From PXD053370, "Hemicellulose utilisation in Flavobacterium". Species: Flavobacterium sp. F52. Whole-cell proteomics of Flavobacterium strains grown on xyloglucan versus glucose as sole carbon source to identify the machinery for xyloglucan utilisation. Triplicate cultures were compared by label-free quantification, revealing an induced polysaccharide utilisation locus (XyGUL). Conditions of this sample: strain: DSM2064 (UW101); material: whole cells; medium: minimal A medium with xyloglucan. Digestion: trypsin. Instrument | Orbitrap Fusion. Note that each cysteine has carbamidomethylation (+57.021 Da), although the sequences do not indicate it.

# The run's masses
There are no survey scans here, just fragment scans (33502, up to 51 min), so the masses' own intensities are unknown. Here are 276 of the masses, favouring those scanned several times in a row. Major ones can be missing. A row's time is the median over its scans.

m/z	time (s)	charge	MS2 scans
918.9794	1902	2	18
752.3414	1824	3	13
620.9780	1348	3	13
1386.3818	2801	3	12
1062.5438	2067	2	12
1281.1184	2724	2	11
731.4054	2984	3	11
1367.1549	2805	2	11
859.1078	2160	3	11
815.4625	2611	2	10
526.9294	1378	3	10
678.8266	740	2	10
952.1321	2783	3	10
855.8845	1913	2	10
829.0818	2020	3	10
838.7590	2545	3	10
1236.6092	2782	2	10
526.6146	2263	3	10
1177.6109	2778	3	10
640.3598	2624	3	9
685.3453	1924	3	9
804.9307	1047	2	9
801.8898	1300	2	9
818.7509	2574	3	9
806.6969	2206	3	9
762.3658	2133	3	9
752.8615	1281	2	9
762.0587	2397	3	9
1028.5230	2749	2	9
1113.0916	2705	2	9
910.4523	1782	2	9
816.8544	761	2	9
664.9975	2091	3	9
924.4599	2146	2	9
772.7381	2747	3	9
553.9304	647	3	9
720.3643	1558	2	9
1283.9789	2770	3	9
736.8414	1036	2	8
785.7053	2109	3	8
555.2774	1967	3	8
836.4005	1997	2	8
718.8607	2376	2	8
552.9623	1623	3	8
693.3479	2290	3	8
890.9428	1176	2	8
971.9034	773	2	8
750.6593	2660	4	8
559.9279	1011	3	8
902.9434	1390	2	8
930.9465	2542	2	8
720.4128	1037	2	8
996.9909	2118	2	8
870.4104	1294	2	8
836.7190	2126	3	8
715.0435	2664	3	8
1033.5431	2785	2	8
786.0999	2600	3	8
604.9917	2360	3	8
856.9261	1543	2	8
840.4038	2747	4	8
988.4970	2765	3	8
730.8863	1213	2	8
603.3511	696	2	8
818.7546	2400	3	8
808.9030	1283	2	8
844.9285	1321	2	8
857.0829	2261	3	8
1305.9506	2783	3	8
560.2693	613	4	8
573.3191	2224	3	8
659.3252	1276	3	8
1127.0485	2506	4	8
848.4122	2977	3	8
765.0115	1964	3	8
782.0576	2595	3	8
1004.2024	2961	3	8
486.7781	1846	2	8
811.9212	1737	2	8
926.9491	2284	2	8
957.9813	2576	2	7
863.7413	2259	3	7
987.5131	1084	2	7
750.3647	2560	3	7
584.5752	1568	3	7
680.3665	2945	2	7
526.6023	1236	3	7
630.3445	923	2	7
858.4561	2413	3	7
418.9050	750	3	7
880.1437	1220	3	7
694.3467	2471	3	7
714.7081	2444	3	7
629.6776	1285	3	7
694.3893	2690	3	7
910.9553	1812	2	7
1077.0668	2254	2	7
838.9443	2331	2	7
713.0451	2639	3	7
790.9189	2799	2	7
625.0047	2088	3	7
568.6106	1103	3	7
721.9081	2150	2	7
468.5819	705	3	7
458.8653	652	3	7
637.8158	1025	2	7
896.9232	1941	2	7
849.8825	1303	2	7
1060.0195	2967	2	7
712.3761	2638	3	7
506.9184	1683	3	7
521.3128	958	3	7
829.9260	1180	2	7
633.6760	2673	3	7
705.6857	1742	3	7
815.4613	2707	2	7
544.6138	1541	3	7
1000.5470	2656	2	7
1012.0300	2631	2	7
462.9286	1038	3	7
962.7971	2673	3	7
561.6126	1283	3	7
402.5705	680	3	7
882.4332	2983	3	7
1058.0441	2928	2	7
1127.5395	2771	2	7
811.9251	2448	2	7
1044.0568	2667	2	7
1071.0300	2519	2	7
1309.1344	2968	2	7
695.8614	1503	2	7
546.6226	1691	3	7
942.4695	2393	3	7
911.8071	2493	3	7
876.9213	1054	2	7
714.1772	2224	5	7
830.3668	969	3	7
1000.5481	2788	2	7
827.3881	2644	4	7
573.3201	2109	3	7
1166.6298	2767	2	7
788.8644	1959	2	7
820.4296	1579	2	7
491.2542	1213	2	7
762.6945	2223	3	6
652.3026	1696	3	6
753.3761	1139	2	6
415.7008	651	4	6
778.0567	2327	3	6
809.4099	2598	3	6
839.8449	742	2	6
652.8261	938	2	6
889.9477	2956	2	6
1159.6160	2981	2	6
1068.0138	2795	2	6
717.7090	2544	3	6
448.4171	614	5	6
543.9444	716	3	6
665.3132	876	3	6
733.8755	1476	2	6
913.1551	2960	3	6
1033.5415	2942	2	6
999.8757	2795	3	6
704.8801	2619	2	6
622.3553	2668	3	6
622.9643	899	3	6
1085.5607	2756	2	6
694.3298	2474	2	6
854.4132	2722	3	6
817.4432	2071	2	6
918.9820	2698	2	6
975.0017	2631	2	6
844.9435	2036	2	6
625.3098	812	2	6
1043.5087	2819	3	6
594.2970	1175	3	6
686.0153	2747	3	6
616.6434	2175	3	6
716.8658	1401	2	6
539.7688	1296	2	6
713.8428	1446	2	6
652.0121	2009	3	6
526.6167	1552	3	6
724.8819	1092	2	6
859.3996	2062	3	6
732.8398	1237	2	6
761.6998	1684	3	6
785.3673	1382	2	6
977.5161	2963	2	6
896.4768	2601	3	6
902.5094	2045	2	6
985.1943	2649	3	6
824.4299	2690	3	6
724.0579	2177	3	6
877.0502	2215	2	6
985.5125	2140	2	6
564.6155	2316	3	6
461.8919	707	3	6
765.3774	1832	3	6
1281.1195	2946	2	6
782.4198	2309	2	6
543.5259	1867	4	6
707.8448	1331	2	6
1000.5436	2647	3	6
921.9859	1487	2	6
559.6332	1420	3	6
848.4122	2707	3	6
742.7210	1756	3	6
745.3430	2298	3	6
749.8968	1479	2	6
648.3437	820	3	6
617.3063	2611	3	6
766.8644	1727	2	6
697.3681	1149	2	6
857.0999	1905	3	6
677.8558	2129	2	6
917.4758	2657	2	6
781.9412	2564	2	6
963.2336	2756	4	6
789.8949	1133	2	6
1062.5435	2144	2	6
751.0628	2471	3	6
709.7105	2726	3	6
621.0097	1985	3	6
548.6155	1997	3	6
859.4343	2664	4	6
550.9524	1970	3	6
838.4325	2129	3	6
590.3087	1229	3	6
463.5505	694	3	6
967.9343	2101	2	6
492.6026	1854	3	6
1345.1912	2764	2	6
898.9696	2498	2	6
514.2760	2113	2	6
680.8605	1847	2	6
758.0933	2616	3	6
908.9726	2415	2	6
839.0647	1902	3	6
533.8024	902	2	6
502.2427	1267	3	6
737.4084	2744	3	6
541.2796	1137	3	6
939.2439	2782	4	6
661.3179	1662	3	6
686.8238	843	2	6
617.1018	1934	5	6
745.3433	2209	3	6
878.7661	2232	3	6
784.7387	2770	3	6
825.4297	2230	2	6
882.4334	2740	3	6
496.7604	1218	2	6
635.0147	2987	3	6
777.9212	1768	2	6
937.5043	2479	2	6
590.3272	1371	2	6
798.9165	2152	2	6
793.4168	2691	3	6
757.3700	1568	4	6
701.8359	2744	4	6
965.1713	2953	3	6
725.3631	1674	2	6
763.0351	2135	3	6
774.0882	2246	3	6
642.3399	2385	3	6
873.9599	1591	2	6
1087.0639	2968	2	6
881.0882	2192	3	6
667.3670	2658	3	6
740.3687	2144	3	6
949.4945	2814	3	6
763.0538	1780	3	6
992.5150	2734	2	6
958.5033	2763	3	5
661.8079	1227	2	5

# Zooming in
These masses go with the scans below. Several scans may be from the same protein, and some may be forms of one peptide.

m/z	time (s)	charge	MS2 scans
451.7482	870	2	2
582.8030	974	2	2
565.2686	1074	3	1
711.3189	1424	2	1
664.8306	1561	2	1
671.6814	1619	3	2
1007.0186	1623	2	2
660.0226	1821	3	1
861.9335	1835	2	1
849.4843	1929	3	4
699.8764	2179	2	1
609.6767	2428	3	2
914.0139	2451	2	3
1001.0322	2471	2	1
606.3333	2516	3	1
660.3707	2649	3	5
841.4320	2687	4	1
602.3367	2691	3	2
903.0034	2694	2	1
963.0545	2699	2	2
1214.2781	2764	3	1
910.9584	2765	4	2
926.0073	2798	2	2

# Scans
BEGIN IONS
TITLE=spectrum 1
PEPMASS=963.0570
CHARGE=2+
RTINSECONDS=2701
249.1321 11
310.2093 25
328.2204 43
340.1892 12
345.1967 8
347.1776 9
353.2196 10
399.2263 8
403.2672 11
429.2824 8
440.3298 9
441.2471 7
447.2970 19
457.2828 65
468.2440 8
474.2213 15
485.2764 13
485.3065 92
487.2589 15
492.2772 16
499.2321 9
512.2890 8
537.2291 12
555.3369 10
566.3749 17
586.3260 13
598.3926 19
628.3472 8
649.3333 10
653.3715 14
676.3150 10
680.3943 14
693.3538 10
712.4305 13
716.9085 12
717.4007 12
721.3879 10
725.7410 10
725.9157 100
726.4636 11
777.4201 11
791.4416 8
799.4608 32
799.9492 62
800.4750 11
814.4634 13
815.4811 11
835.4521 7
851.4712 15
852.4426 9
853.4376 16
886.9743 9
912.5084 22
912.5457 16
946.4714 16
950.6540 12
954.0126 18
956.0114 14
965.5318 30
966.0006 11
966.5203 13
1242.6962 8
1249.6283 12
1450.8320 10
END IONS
Assignment: LITFPIEQAISNIPQLK
Est. probability: 0.99
Peaks accounted for: 485.31 -> y4, 598.39 -> y5, 712.43 -> y6, 799.46 -> y7, 912.55 -> y8, 1450.83 -> y13, 725.92 -> y13++, 328.22 -> b3, 814.46 -> b7, 716.91 -> y13-H2O++, 717.40 -> y13-NH3++, 310.21 -> b3-H2O, 457.28 -> b4-H2O, 468.24 -> int PIEQ

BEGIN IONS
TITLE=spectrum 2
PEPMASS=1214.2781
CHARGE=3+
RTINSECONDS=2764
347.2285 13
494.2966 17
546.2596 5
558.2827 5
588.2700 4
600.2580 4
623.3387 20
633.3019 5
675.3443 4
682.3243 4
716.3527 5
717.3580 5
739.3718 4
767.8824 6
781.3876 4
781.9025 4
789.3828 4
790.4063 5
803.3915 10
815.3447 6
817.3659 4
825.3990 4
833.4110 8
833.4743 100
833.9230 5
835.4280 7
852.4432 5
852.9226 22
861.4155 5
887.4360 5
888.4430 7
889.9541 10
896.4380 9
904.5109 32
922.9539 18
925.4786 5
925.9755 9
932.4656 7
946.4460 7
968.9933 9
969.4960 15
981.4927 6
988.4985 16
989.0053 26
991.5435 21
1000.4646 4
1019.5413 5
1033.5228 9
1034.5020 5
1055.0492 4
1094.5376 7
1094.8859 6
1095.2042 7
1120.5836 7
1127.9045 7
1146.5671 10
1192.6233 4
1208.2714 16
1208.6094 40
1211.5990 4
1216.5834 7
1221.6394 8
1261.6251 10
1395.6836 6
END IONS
Assignment: LEVPNADLENYIYAVSALSQTQTESAPIEFSIK
Est. probability: 0.99
Peaks accounted for: 347.23 -> y3, 494.30 -> y4, 623.34 -> y5, 833.47 -> y7, 904.51 -> y8, 991.54 -> y9, 1120.58 -> y10, 1221.64 -> y11, 675.34 -> y12++, 833.41 -> y15++, 889.95 -> y16++, 925.48 -> y17++, 968.99 -> y18++, 852.44 -> b8, 981.49 -> b9, 717.36 -> y13-NH3++, 781.39 -> y14-NH3++, 1208.27 -> prec-H2O+++, 1208.61 -> prec-NH3+++, 925.98 -> y17++ M+1, 969.50 -> y18++ M+1

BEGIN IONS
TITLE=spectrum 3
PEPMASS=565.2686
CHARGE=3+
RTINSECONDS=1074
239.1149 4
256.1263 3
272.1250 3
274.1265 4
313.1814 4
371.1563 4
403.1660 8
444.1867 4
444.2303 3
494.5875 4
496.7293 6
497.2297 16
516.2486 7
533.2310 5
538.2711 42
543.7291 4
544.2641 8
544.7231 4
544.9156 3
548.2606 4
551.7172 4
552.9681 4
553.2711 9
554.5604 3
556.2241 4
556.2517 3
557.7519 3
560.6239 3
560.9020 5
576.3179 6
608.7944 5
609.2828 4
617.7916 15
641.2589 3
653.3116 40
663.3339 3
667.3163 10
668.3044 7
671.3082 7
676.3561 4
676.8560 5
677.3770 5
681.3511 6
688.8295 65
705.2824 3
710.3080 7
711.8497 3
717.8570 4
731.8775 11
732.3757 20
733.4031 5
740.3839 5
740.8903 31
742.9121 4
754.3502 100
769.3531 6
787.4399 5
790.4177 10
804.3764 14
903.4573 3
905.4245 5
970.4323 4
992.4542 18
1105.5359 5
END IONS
Assignment: SVMAAEISTHEPEHR
Est. probability: 0.99
Protein: cAMP-activated global transcriptional regulator CRP (crp, A0AAC9GH74, Flavobacterium anhuiense)
Peaks accounted for: 538.27 -> y4, 667.32 -> y5, 804.38 -> y6, 905.42 -> y7, 992.45 -> y8, 496.73 -> y8++, 1105.54 -> y9, 553.27 -> y9++, 617.79 -> y10++, 653.31 -> y11++, 688.83 -> y12++, 754.35 -> y13++, 544.26 -> y9-H2O++, 608.79 -> y10-H2O++, 609.28 -> y10-NH3++, 239.11 -> int TH, 272.13 -> int AAE, 403.17 -> int MAAE

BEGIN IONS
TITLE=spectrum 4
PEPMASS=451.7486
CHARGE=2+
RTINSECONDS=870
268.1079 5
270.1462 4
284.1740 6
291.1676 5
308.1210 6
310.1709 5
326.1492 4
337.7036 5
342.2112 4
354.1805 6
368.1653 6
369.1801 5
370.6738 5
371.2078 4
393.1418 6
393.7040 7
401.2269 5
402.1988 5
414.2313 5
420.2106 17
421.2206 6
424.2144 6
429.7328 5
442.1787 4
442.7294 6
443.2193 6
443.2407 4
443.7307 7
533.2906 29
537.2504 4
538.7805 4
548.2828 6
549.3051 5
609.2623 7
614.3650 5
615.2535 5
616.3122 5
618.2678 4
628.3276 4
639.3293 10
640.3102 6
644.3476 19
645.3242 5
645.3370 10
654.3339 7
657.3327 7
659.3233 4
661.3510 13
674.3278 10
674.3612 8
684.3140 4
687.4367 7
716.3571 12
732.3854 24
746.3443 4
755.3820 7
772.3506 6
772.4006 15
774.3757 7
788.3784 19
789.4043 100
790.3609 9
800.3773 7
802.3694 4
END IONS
Assignment: LGAQLEGSK
Est. probability: 0.90
Not ruled out: IGAQLEGSK, 0.05
The sequence fits with Ile and with Leu.
Protein: Phosphoribosylamine--glycine ligase (purD, A0A444W1U9, Flavobacterium anhuiense)
Peaks accounted for (first sequence): 291.17 -> y3, 420.21 -> y4, 533.29 -> y5, 661.35 -> y6, 732.39 -> y7, 789.40 -> y8, 402.20 -> y4-H2O, 443.24 -> prec-NH3++

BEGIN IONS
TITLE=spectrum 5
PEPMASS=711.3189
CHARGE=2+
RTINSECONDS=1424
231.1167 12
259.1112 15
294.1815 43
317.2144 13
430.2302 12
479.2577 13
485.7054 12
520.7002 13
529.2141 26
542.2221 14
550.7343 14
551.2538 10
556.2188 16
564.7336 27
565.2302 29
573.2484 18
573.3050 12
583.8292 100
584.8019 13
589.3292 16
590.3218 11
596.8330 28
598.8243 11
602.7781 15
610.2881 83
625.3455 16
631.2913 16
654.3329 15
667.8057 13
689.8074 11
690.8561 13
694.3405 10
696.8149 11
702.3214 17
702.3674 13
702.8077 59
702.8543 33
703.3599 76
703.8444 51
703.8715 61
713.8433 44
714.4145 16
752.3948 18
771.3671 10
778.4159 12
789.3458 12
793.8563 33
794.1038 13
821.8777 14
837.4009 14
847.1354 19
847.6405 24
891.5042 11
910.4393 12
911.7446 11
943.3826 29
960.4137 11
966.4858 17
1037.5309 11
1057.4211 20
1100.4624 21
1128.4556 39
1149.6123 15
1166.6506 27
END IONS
Assignment: SDYERYENAFK
Est. probability: 0.99
Peaks accounted for: 294.18 -> y2, 479.26 -> y4, 771.37 -> y6, 610.29 -> y9++, 667.81 -> y10++, 943.38 -> b7, 1057.42 -> b8, 529.21 -> b8++, 1128.46 -> b9, 564.73 -> b9++, 910.44 -> y7-NH3, 520.70 -> b8-NH3++, 556.22 -> b9-NH3++, 1100.46 -> a9, 702.32 -> prec-H2O++, 702.81 -> prec-NH3++, 565.23 -> b9++ M+1

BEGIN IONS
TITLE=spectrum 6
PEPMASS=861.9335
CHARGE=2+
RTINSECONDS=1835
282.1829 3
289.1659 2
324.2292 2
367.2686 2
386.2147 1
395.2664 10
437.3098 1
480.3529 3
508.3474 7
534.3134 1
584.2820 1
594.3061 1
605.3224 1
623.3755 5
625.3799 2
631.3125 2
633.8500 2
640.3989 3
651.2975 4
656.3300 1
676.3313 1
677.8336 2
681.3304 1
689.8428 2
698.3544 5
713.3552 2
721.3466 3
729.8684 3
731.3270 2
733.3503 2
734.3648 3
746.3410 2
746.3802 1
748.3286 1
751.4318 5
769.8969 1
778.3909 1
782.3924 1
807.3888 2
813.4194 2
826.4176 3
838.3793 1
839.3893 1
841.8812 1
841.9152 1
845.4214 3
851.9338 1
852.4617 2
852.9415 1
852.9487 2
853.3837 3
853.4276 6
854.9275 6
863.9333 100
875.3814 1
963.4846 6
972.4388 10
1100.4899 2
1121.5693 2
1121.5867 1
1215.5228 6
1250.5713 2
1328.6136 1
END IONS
Assignment: APILIDQPEDNLDNR
Est. probability: 0.99
Peaks accounted for: 289.17 -> y2, 631.31 -> y5, 746.34 -> y6, 875.38 -> y7, 972.44 -> y8, 1100.49 -> y9, 1215.52 -> y10, 1328.61 -> y11, 721.35 -> y12++, 826.42 -> y14++, 282.18 -> b3, 395.27 -> b4, 508.35 -> b5, 623.38 -> b6, 751.43 -> b7, 367.27 -> a4, 480.35 -> a5, 852.94 -> prec-H2O++, 853.43 -> prec-NH3++, 324.23 -> int PIL, 437.31 -> int PILI

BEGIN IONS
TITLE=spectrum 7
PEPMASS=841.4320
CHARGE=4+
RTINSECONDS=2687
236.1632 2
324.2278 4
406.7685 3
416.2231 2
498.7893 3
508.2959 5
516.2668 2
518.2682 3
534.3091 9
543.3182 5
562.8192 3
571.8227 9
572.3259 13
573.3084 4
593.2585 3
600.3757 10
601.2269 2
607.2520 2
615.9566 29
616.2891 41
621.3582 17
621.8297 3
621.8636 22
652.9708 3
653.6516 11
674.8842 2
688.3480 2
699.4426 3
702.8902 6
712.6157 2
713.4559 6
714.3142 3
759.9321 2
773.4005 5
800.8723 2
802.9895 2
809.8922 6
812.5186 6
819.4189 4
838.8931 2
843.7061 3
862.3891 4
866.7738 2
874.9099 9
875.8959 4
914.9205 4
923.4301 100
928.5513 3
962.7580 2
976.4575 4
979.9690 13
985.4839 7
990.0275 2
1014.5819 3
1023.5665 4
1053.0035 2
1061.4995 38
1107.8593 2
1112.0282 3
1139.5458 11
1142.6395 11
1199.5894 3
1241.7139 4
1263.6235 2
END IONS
Assignment: LPIIYLVDSAGVYLPMQDEIFPDKEHFGR
Est. probability: 0.98
Protein: Acetyl-CoA carboxylase, carboxyltransferase component (SAMN02927916_1388, A0ABY0LKX6, Flavobacterium anhuiense)
Peaks accounted for: 516.27 -> y4, 773.40 -> y6, 985.48 -> y8, 874.91 -> y14++, 923.43 -> y15++, 615.96 -> y15+++, 979.97 -> y16++, 653.65 -> y16+++, 1061.50 -> y17++, 1139.55 -> y19++, 324.23 -> b3, 600.38 -> b5, 713.46 -> b6, 812.52 -> b7, 1014.58 -> b9, 1142.64 -> b11, 1241.71 -> b12, 800.87 -> y13-NH3++, 914.92 -> y15-NH3++, 1053.00 -> y17-NH3++, 601.23 -> int PMQDE, 699.44 -> int PIIYLV, 714.31 -> int PMQDEI, 616.29 -> y15+++ M+1

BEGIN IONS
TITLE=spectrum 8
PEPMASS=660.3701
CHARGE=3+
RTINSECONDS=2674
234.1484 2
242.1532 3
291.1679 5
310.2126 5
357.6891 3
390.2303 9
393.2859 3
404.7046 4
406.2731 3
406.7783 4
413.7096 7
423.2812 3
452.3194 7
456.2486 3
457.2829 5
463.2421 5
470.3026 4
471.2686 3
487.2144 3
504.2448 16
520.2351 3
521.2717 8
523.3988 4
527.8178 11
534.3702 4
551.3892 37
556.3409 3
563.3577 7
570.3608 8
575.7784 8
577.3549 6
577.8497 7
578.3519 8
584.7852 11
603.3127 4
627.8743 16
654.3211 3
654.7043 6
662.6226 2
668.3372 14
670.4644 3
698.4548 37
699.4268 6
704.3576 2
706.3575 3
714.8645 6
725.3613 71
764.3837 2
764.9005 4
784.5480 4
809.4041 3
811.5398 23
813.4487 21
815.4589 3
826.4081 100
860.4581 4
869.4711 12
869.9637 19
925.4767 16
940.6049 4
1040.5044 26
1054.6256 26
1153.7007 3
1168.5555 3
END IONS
Assignment: KIPLVFLQDVTGFMVGSK
Est. probability: 0.99
Protein: Acetyl-CoA carboxylase, carboxyltransferase component (SAMN02927916_1388, A0ABY0LKX6, Flavobacterium anhuiense)
Peaks accounted for: 234.15 -> y2, 291.17 -> y3, 390.23 -> y4, 521.27 -> y5, 668.34 -> y6, 725.36 -> y7, 826.41 -> y8, 413.71 -> y8++, 925.48 -> y9, 463.24 -> y9++, 1040.50 -> y10, 1168.56 -> y11, 584.79 -> y11++, 714.86 -> y13++, 764.38 -> y14++, 869.47 -> y16++, 452.32 -> b4, 551.39 -> b5, 698.45 -> b6, 811.54 -> b7, 406.27 -> b7++, 470.30 -> b8++, 1054.63 -> b9, 527.82 -> b9++, 1153.70 -> b10, 577.35 -> b10++, 627.87 -> b11++, 504.24 -> y5-NH3, 404.70 -> y8-H2O++, 575.78 -> y11-H2O++, 706.36 -> y13-NH3++, 860.46 -> y16-H2O++, 534.37 -> b5-NH3, 670.46 -> a6, 654.70 -> prec-NH3+++, 310.21 -> int PLV, 570.36 -> int PLVFL

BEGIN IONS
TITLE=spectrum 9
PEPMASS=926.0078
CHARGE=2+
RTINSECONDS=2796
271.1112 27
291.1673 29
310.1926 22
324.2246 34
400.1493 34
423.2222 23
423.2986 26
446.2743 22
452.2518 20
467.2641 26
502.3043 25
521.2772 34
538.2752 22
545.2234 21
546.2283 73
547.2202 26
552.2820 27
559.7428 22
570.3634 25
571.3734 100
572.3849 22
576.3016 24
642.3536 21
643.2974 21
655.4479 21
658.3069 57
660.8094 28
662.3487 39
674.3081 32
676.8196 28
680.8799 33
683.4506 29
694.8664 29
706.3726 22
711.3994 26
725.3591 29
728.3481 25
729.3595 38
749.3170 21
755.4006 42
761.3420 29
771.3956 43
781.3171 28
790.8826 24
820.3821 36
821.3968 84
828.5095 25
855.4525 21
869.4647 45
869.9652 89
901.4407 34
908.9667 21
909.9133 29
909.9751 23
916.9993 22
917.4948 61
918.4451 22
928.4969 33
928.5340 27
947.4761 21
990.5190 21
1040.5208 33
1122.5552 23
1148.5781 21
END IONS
Compared with scan 8, this peptide measures about 128.09 Da lighter. Recurring here: that scan's y3, y5, y7, y10 and y16++. Moved by the same mass: scan 8's b4 to 324.22 (b3 here), b5 to 423.30 (b4 here), b6 to 570.36 (b5 here), b7 to 683.45 (b6 here).
Assignment: IPLVFLQDVTGFMVGSK
Est. probability: 0.99
Protein: Acetyl-CoA carboxylase, carboxyltransferase component (SAMN02927916_1388, A0ABY0LKX6, Flavobacterium anhuiense)
Peaks accounted for: 291.17 -> y3, 521.28 -> y5, 725.36 -> y7, 1040.52 -> y10, 869.46 -> y16++, 324.22 -> b3, 423.30 -> b4, 570.36 -> b5, 683.45 -> b6, 755.40 -> y14-H2O++, 917.00 -> prec-H2O++, 917.49 -> prec-NH3++, 869.97 -> y16++ M+1

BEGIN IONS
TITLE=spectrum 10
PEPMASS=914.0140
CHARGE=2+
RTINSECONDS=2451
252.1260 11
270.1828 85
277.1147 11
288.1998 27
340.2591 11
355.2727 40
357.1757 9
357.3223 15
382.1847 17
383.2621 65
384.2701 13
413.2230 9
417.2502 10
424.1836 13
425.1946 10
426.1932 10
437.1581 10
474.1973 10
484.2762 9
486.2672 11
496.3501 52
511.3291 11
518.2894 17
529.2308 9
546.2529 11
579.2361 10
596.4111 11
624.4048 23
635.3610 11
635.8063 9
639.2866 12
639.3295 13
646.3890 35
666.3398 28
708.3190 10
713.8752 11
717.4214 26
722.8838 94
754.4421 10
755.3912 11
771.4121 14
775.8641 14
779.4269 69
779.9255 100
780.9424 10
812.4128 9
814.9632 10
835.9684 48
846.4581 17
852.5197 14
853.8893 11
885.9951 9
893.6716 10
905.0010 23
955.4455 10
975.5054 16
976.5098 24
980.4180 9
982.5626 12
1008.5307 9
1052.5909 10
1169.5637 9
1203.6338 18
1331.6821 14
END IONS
Assignment: GVLIIQDLEEAKTELR
Est. probability: 0.99
Protein: Phosphoribosylamine--glycine ligase (purD, A0A444W1U9, Flavobacterium anhuiense)
Peaks accounted for: 288.20 -> y2, 417.25 -> y3, 518.29 -> y4, 646.39 -> y5, 717.42 -> y6, 846.46 -> y7, 975.51 -> y8, 1203.63 -> y10, 1331.68 -> y11, 666.34 -> y11++, 722.88 -> y12++, 779.43 -> y13++, 835.97 -> y14++, 270.18 -> b3, 383.26 -> b4, 496.35 -> b5, 624.40 -> b6, 852.52 -> b8, 713.88 -> y12-H2O++, 355.27 -> a4, 596.41 -> a6, 905.00 -> prec-H2O++, 340.26 -> int LII, 357.18 -> int IQD, 779.93 -> y13++ M+1

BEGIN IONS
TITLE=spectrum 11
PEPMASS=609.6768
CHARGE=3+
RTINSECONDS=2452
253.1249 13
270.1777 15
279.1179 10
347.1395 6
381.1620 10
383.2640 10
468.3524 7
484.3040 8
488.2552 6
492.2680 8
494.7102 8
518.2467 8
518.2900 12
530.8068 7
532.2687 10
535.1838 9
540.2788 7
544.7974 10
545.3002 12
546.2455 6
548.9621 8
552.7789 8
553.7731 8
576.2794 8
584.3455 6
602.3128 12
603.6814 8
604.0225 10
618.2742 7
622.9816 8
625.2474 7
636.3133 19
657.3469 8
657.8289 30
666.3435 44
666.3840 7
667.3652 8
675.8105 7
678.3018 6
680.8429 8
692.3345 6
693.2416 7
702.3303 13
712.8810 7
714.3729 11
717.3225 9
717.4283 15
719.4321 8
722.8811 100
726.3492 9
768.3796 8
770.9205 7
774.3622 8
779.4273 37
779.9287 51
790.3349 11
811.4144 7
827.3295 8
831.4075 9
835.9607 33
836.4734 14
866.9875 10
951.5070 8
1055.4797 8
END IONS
The same neutral mass as scan 10, in a different charge state and at about the same time. Shared peaks include that scan's b3, b4, y4, y6, y11++, y12++, y13++ and y14++.
Assignment: GVLIIQDLEEAKTELR
Est. probability: 0.99
Protein: Phosphoribosylamine--glycine ligase (purD, A0A444W1U9, Flavobacterium anhuiense)
Peaks accounted for: 518.29 -> y4, 717.43 -> y6, 488.26 -> y8++, 544.80 -> y9++, 602.31 -> y10++, 666.34 -> y11++, 722.88 -> y12++, 779.43 -> y13++, 835.96 -> y14++, 270.18 -> b3, 383.26 -> b4, 657.35 -> y11-H2O++, 657.83 -> y11-NH3++, 714.37 -> y12-NH3++, 770.92 -> y13-NH3++, 603.68 -> prec-H2O+++, 545.30 -> y9++ M+1, 779.93 -> y13++ M+1

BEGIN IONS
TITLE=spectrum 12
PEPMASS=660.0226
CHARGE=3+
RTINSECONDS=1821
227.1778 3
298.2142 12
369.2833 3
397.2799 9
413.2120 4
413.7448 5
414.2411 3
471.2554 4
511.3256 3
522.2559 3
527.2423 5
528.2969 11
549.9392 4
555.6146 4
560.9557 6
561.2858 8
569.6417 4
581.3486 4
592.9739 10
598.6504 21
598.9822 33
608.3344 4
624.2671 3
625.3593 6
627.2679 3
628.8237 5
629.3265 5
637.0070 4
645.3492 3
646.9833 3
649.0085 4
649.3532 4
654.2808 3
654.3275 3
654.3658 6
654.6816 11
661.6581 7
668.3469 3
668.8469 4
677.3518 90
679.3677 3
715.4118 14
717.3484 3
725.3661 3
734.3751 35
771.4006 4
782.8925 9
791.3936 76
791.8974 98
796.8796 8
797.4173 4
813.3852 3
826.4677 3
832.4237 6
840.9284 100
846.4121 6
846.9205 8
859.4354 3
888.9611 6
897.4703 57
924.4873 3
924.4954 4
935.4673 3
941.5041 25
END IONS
Assignment: ALIVNNPSDLPEPSKLDR
Est. probability: 0.99
Peaks accounted for: 715.41 -> y6, 941.50 -> y8, 471.26 -> y8++, 628.82 -> y11++, 677.35 -> y12++, 734.38 -> y13++, 791.39 -> y14++, 840.93 -> y15++, 560.96 -> y15+++, 897.47 -> y16++, 598.65 -> y16+++, 298.21 -> b3, 397.28 -> b4, 511.33 -> b5, 625.36 -> b6, 924.49 -> b9, 668.35 -> y12-H2O++, 668.85 -> y12-NH3++, 725.37 -> y13-H2O++, 782.89 -> y14-NH3++, 832.42 -> y15-NH3++, 888.96 -> y16-NH3++, 608.33 -> b6-NH3, 369.28 -> a4, 561.29 -> y15+++ M+1, 598.98 -> y16+++ M+1, 629.33 -> y11++ M+1, 791.90 -> y14++ M+1

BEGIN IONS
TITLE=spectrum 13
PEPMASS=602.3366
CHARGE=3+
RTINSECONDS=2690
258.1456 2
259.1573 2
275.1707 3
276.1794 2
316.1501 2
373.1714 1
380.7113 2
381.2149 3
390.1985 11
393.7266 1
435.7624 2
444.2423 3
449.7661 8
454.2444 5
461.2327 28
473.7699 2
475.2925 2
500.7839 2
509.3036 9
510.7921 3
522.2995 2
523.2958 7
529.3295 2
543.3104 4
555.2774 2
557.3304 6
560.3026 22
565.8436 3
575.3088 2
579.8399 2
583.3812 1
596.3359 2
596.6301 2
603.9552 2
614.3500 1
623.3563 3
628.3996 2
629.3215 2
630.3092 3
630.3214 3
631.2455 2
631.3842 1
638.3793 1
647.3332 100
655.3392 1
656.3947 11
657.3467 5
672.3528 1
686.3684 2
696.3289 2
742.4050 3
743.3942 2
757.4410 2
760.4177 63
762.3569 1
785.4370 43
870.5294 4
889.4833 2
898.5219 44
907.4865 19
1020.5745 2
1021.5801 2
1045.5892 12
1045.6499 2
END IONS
Assignment: LKSDLVELFLSVADQK
Est. probability: 0.99
Protein: Phosphoribosylamine--glycine ligase (purD, A0A444W1U9, Flavobacterium anhuiense)
Peaks accounted for: 275.17 -> y2, 390.20 -> y3, 461.23 -> y4, 560.30 -> y5, 647.33 -> y6, 760.42 -> y7, 380.71 -> y7++, 907.49 -> y8, 454.24 -> y8++, 1020.57 -> y9, 510.79 -> y9++, 575.31 -> y10++, 444.24 -> b4, 557.33 -> b5, 656.39 -> b6, 785.44 -> b7, 898.52 -> b8, 449.77 -> b8++, 1045.59 -> b9, 523.30 -> b9++, 579.84 -> b10++, 623.36 -> b11++, 258.15 -> y2-NH3, 373.17 -> y3-NH3, 629.32 -> y6-H2O, 630.31 -> y6-NH3, 742.41 -> y7-H2O, 743.39 -> y7-NH3, 889.48 -> y8-H2O, 638.38 -> b6-H2O, 614.35 -> b11-H2O++, 529.33 -> a5, 628.40 -> a6, 757.44 -> a7, 870.53 -> a8, 596.34 -> prec-H2O+++, 316.15 -> int SDL, 1021.58 -> y9 M+1

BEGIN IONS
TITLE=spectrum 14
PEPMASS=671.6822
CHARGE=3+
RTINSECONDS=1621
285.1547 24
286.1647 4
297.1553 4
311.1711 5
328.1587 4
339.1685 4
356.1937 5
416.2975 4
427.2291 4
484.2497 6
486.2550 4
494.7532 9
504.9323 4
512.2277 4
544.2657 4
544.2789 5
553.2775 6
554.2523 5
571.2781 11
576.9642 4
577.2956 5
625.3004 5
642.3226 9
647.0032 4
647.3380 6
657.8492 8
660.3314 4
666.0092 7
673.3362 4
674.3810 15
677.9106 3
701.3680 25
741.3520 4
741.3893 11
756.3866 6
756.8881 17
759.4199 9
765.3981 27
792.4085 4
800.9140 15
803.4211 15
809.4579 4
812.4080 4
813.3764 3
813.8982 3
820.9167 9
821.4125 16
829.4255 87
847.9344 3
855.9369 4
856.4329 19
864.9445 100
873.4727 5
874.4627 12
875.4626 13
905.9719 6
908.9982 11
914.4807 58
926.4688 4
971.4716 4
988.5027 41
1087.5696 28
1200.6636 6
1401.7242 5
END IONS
Assignment: GQVAGAQSNLVNAEEELKR
Est. probability: 0.99
Peaks accounted for: 416.30 -> y3, 674.38 -> y5, 803.42 -> y6, 874.46 -> y7, 988.50 -> y8, 494.75 -> y8++, 1087.57 -> y9, 1200.66 -> y10, 657.85 -> y11++, 1401.72 -> y12, 701.37 -> y12++, 765.40 -> y13++, 800.91 -> y14++, 829.43 -> y15++, 864.94 -> y16++, 576.96 -> y16+++, 914.48 -> y17++, 285.15 -> b3, 356.19 -> b4, 484.25 -> b6, 813.38 -> b9, 926.47 -> b10, 971.47 -> y8-NH3, 756.39 -> y13-H2O++, 756.89 -> y13-NH3++, 792.41 -> y14-NH3++, 820.92 -> y15-NH3++, 855.94 -> y16-H2O++, 856.43 -> y16-NH3++, 905.97 -> y17-NH3++, 339.17 -> b4-NH3, 666.01 -> prec-NH3+++, 328.16 -> int AGAQ, 577.30 -> y16+++ M+1, 821.41 -> y15-NH3++ M+1, 875.46 -> y7 M+1

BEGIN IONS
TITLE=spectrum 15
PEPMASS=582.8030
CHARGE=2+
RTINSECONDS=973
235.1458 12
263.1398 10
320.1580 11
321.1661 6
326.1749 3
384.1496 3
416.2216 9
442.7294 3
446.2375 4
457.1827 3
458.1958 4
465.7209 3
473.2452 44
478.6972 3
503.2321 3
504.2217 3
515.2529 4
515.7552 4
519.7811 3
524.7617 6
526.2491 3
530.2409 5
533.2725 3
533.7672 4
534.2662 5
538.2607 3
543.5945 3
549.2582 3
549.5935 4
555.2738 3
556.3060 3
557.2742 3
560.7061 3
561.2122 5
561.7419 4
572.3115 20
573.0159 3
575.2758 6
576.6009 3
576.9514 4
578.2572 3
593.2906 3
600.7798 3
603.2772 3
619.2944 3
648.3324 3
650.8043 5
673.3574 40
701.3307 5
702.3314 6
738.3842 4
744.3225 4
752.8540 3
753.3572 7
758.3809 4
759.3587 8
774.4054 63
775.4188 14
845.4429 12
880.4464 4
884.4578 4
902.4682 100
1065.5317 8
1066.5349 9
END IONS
Assignment: VYGATTVGPGSR
Est. probability: 0.99
Protein: Nucleoside-diphosphate-sugar pyrophosphorylase/translation initiation factor 2B gamma/epsilon subunits-like protein (NU08_3239, A0A444VVM1, Flavobacterium anhuiense)
Peaks accounted for: 416.22 -> y4, 473.25 -> y5, 572.31 -> y6, 673.36 -> y7, 774.41 -> y8, 845.44 -> y9, 902.47 -> y10, 1065.53 -> y11, 533.27 -> y11++, 263.14 -> b2, 320.16 -> b3, 593.29 -> b6, 884.46 -> y10-H2O, 442.73 -> y10-H2O++, 524.76 -> y11-NH3++, 575.28 -> b6-H2O, 235.15 -> a2, 1066.53 -> y11 M+1

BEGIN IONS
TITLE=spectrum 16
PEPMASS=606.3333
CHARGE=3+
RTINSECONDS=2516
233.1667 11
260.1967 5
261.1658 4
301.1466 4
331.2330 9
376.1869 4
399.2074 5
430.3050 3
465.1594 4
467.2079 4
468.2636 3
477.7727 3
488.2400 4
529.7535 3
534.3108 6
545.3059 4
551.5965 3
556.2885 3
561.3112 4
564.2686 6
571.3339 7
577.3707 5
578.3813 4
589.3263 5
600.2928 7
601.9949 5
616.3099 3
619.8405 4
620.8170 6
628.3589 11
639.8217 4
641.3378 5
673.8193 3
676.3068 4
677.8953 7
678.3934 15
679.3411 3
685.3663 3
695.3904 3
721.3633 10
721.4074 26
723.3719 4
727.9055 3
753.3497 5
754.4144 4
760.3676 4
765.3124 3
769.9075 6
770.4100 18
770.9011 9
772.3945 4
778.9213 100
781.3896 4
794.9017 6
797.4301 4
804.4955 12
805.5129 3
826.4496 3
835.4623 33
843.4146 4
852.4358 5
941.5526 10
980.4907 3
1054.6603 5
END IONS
Assignment: FLDSVNSLHNIFVAIK
Est. probability: 0.99
Peaks accounted for: 260.20 -> y2, 331.23 -> y3, 430.31 -> y4, 577.37 -> y5, 804.50 -> y7, 941.55 -> y8, 571.33 -> y10++, 628.36 -> y11++, 677.90 -> y12++, 721.41 -> y13++, 778.92 -> y14++, 835.46 -> y15++, 376.19 -> b3, 564.27 -> b10++, 620.82 -> b11++, 619.84 -> y11-NH3++, 769.91 -> y14-H2O++, 826.45 -> y15-H2O++, 770.41 -> b14-H2O++, 770.90 -> b14-NH3++, 233.17 -> a2

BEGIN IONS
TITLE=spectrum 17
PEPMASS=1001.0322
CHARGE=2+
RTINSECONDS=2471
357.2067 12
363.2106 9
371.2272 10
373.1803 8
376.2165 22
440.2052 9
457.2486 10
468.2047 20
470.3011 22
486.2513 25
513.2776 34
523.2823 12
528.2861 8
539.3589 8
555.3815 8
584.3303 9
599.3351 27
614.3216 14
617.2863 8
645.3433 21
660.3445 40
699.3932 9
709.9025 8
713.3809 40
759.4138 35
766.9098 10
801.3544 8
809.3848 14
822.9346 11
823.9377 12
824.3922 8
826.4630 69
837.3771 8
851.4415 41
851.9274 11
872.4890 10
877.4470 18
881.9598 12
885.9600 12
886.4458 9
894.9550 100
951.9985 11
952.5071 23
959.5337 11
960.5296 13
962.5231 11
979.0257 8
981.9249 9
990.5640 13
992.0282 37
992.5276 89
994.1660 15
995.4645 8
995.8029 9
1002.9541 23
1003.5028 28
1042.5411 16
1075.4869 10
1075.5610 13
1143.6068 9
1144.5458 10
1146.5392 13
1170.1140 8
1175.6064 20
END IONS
Assignment: VISGLENITDSIVFHAGTK
Est. probability: 0.99
Protein: Phosphoribosylamine--glycine ligase (purD, A0A444W1U9, Flavobacterium anhuiense)
Peaks accounted for: 376.22 -> y4, 513.28 -> y5, 660.34 -> y6, 759.41 -> y7, 872.49 -> y8, 959.53 -> y9, 1175.61 -> y11, 822.93 -> y15++, 851.44 -> y16++, 894.96 -> y17++, 357.21 -> b4, 470.30 -> b5, 599.34 -> b6, 713.38 -> b7, 826.46 -> b8, 1042.54 -> b10, 877.45 -> b17++, 885.96 -> y17-H2O++, 886.45 -> y17-NH3++, 992.03 -> prec-H2O++, 992.53 -> prec-NH3++, 371.23 -> int ISGL, 960.53 -> y9 M+1

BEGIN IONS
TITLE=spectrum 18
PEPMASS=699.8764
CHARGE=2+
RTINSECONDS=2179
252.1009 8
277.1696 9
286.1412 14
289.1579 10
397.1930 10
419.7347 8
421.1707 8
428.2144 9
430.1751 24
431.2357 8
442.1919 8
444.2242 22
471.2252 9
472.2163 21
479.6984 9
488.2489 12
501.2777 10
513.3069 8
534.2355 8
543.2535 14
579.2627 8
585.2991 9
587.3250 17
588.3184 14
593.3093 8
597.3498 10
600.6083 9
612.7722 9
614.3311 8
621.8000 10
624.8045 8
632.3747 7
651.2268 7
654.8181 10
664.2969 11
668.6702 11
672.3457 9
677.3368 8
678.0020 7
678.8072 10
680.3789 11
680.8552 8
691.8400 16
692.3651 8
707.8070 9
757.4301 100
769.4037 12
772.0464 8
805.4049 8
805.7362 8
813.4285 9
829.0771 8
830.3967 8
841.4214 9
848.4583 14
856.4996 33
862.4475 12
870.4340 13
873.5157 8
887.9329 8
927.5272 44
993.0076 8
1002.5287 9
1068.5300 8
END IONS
Assignment: IDGWAVGIVANQR
Est. probability: 0.99
Protein: Acetyl-CoA carboxylase, carboxyltransferase component (SAMN02927916_1388, A0ABY0LKX6, Flavobacterium anhuiense)
Peaks accounted for: 488.25 -> y4, 587.33 -> y5, 757.43 -> y7, 856.50 -> y8, 927.53 -> y9, 286.14 -> b3, 472.22 -> b4, 543.25 -> b5, 471.23 -> y4-NH3, 444.22 -> a4

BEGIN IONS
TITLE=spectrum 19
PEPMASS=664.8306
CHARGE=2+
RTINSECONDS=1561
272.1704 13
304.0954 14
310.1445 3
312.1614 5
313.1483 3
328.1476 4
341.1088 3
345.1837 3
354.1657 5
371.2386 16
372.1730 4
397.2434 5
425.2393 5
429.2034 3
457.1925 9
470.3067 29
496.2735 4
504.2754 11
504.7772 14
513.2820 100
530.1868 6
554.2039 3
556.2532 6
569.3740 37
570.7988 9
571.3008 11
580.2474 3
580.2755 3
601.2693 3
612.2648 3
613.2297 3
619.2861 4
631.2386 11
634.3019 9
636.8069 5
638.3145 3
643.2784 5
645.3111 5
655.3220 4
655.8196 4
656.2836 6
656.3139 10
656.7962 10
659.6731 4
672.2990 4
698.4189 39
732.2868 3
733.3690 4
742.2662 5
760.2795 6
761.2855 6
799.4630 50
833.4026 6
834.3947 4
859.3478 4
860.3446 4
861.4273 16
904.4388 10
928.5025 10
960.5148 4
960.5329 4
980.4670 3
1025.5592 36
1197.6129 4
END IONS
Assignment: MGDPETEVVVPR
Est. probability: 0.99
Protein: Phosphoribosylamine--glycine ligase (purD, A0A444W1U9, Flavobacterium anhuiense)
Peaks accounted for: 272.17 -> y2, 371.24 -> y3, 470.31 -> y4, 569.37 -> y5, 698.42 -> y6, 799.46 -> y7, 928.50 -> y8, 1025.56 -> y9, 513.28 -> y9++, 570.80 -> y10++, 1197.61 -> y11, 304.10 -> b3, 530.19 -> b5, 631.24 -> b6, 760.28 -> b7, 859.35 -> b8, 504.28 -> y9-H2O++, 613.23 -> b6-H2O, 742.27 -> b7-H2O, 732.29 -> a7, 655.82 -> prec-H2O++, 656.31 -> prec-NH3++, 328.15 -> int PET, 457.19 -> int PETE, 571.30 -> y10++ M+1

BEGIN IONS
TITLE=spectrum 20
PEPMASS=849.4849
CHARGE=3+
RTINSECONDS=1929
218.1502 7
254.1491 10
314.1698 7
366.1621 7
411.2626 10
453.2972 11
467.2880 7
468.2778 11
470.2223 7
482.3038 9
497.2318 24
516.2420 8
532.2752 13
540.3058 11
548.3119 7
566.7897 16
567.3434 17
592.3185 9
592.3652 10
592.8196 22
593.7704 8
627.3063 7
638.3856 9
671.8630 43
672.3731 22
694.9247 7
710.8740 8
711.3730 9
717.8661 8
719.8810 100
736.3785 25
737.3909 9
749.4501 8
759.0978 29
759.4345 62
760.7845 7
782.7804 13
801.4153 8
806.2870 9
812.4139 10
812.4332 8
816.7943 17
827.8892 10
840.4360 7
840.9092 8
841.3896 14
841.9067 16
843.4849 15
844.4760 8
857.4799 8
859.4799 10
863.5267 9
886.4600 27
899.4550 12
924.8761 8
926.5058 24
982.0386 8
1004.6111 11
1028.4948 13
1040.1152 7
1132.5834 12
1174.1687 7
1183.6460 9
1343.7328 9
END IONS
Assignment: VTAPVVKPAVIEPITEIKEENAAK
Est. probability: 0.90
Peaks accounted for: 218.15 -> y2, 532.28 -> y5, 1132.58 -> y10, 566.79 -> y10++, 671.86 -> y12++, 736.38 -> y13++, 926.51 -> y17++, 759.10 -> y21+++, 782.78 -> y22+++, 468.28 -> b5, 567.34 -> b6, 863.53 -> b9, 982.04 -> y18-NH3++, 254.15 -> b3-H2O, 749.45 -> b15-H2O++, 843.48 -> prec-H2O+++, 759.43 -> y21+++ M+1

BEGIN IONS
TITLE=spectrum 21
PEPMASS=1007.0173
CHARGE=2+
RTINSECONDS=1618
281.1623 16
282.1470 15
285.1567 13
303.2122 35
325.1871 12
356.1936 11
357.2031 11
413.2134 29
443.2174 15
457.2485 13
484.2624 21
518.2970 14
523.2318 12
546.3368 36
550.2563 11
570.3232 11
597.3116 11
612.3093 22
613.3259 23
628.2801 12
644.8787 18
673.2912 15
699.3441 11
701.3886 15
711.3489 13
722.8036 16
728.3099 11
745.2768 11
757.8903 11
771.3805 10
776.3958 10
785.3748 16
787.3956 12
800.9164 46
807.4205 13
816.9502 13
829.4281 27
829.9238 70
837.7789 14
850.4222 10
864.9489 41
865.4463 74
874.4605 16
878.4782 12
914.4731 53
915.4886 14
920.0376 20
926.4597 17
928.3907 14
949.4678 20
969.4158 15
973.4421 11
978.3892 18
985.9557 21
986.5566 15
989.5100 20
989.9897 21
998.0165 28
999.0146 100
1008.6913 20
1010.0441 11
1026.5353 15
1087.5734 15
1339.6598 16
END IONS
The same neutral mass as scan 14, in a different charge state and at about the same time. Recurring here: scan 14's b4, b10, y7, y9, y14++, y15++, y16++ and y17++.
Assignment: GQVAGAQSNLVNAEEELKR
Est. probability: 0.99
Peaks accounted for: 303.21 -> y2, 874.46 -> y7, 1087.57 -> y9, 800.92 -> y14++, 829.43 -> y15++, 864.95 -> y16++, 914.47 -> y17++, 285.16 -> b3, 356.19 -> b4, 413.21 -> b5, 612.31 -> b7, 699.34 -> b8, 926.46 -> b10, 1339.66 -> b14, 998.02 -> prec-H2O++, 865.45 -> y16++ M+1

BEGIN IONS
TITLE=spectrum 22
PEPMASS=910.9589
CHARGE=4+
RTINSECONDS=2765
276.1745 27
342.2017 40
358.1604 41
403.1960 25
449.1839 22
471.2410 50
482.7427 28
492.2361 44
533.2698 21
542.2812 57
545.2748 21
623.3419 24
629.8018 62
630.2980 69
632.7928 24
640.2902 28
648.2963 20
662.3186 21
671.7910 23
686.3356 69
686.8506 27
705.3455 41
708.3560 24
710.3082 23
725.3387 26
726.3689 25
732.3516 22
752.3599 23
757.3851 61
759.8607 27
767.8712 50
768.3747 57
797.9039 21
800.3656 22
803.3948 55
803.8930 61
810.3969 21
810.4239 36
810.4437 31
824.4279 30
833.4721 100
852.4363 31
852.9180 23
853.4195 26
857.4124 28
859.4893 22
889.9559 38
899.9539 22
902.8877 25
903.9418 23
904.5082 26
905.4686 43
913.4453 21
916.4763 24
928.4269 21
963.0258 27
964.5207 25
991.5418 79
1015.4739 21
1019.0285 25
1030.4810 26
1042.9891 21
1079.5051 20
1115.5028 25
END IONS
The same neutral mass as scan 2, in a different charge state and at about the same time. Shared peaks include scan 2's b8, y5, y7, y8, y9 and y16++.
Assignment: LEVPNADLENYIYAVSALSQTQTESAPIEFSIK
Est. probability: 0.60
Peaks accounted for: 623.34 -> y5, 833.47 -> y7, 904.51 -> y8, 991.54 -> y9, 889.96 -> y16++, 342.20 -> b3, 852.44 -> b8, 916.48 -> y17-H2O++

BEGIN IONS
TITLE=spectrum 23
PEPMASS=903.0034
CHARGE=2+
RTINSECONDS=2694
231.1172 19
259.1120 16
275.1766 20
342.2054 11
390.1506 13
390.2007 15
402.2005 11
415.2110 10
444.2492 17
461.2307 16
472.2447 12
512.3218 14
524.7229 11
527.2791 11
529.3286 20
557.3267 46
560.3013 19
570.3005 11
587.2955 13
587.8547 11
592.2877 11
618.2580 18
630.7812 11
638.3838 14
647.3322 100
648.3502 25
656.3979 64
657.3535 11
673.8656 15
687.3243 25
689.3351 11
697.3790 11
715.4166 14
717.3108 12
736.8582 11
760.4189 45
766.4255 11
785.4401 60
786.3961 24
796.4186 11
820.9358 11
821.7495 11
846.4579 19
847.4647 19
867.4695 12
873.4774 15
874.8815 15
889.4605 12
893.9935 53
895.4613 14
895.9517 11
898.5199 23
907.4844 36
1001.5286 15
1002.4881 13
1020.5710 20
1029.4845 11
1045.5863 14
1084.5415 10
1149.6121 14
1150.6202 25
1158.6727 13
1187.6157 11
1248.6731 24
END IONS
The same neutral mass as scan 13, in a different charge state and at about the same time. Shared peaks include that scan's b9, y3, y4, y5, y6, y7, y8 and y9.
Assignment: LKSDLVELFLSVADQK
Est. probability: 0.99
Protein: Phosphoribosylamine--glycine ligase (purD, A0A444W1U9, Flavobacterium anhuiense)
Peaks accounted for: 390.20 -> y3, 461.23 -> y4, 560.30 -> y5, 647.33 -> y6, 760.42 -> y7, 907.48 -> y8, 1020.57 -> y9, 1149.61 -> y10, 1248.67 -> y11, 846.46 -> y15++, 444.25 -> b4, 557.33 -> b5, 656.40 -> b6, 785.44 -> b7, 898.52 -> b8, 1045.59 -> b9, 1158.67 -> b10, 889.46 -> y8-H2O, 638.38 -> b6-H2O, 820.94 -> b15-H2O++, 529.33 -> a5, 893.99 -> prec-H2O++

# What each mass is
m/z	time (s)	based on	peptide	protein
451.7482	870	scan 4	LGAQLEGSK	purD
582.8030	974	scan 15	VYGATTVGPGSR	Nucleoside-diphosphate-sugar pyrophosphorylase/translation initiation factor 2B gamma/epsilon subunits-like protein (A0A444VVM1)
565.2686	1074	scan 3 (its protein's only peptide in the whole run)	SVMAAEISTHEPEHR	crp (rests on one peptide)
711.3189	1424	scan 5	SDYERYENAFK	-
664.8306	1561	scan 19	MGDPETEVVVPR	purD
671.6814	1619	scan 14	GQVAGAQSNLVNAEEELKR	-
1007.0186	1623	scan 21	GQVAGAQSNLVNAEEELKR	-
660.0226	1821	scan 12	ALIVNNPSDLPEPSKLDR	-
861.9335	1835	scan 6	APILIDQPEDNLDNR	-
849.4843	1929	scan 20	VTAPVVKPAVIEPITEIKEENAAK	-
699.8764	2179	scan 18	IDGWAVGIVANQR	Acetyl-CoA carboxylase, carboxyltransferase component (A0ABY0LKX6)
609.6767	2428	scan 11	GVLIIQDLEEAKTELR	purD
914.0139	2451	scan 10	GVLIIQDLEEAKTELR	purD
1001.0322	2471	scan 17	VISGLENITDSIVFHAGTK	purD
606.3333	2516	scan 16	FLDSVNSLHNIFVAIK	-
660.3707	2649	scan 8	KIPLVFLQDVTGFMVGSK	Acetyl-CoA carboxylase, carboxyltransferase component (A0ABY0LKX6)
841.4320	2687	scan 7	LPIIYLVDSAGVYLPMQDEIFPDKEHFGR	Acetyl-CoA carboxylase, carboxyltransferase component (A0ABY0LKX6)
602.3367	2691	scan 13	LKSDLVELFLSVADQK	purD
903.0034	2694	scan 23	LKSDLVELFLSVADQK	purD
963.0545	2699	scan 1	LITFPIEQAISNIPQLK	-
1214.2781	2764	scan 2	LEVPNADLENYIYAVSALSQTQTESAPIEFSIK	-
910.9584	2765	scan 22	LEVPNADLENYIYAVSALSQTQTESAPIEFSIK (uncertain)	-
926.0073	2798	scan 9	IPLVFLQDVTGFMVGSK	Acetyl-CoA carboxylase, carboxyltransferase component (A0ABY0LKX6)

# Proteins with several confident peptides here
- Scans 4, 10, 11, 13, 17, 19 and 23: 5 peptides of Phosphoribosylamine--glycine ligase (purD, A0A444W1U9, Flavobacterium anhuiense). These scans cover residues 99-107, 158-173, 294-321 and 353-371 of its 424 residues.
- Scans 7, 8, 9 and 18: 4 peptides of Acetyl-CoA carboxylase, carboxyltransferase component (SAMN02927916_1388, A0ABY0LKX6, Flavobacterium anhuiense). These scans cover residues 129-157, 326-338 and 373-390 of its 542 residues.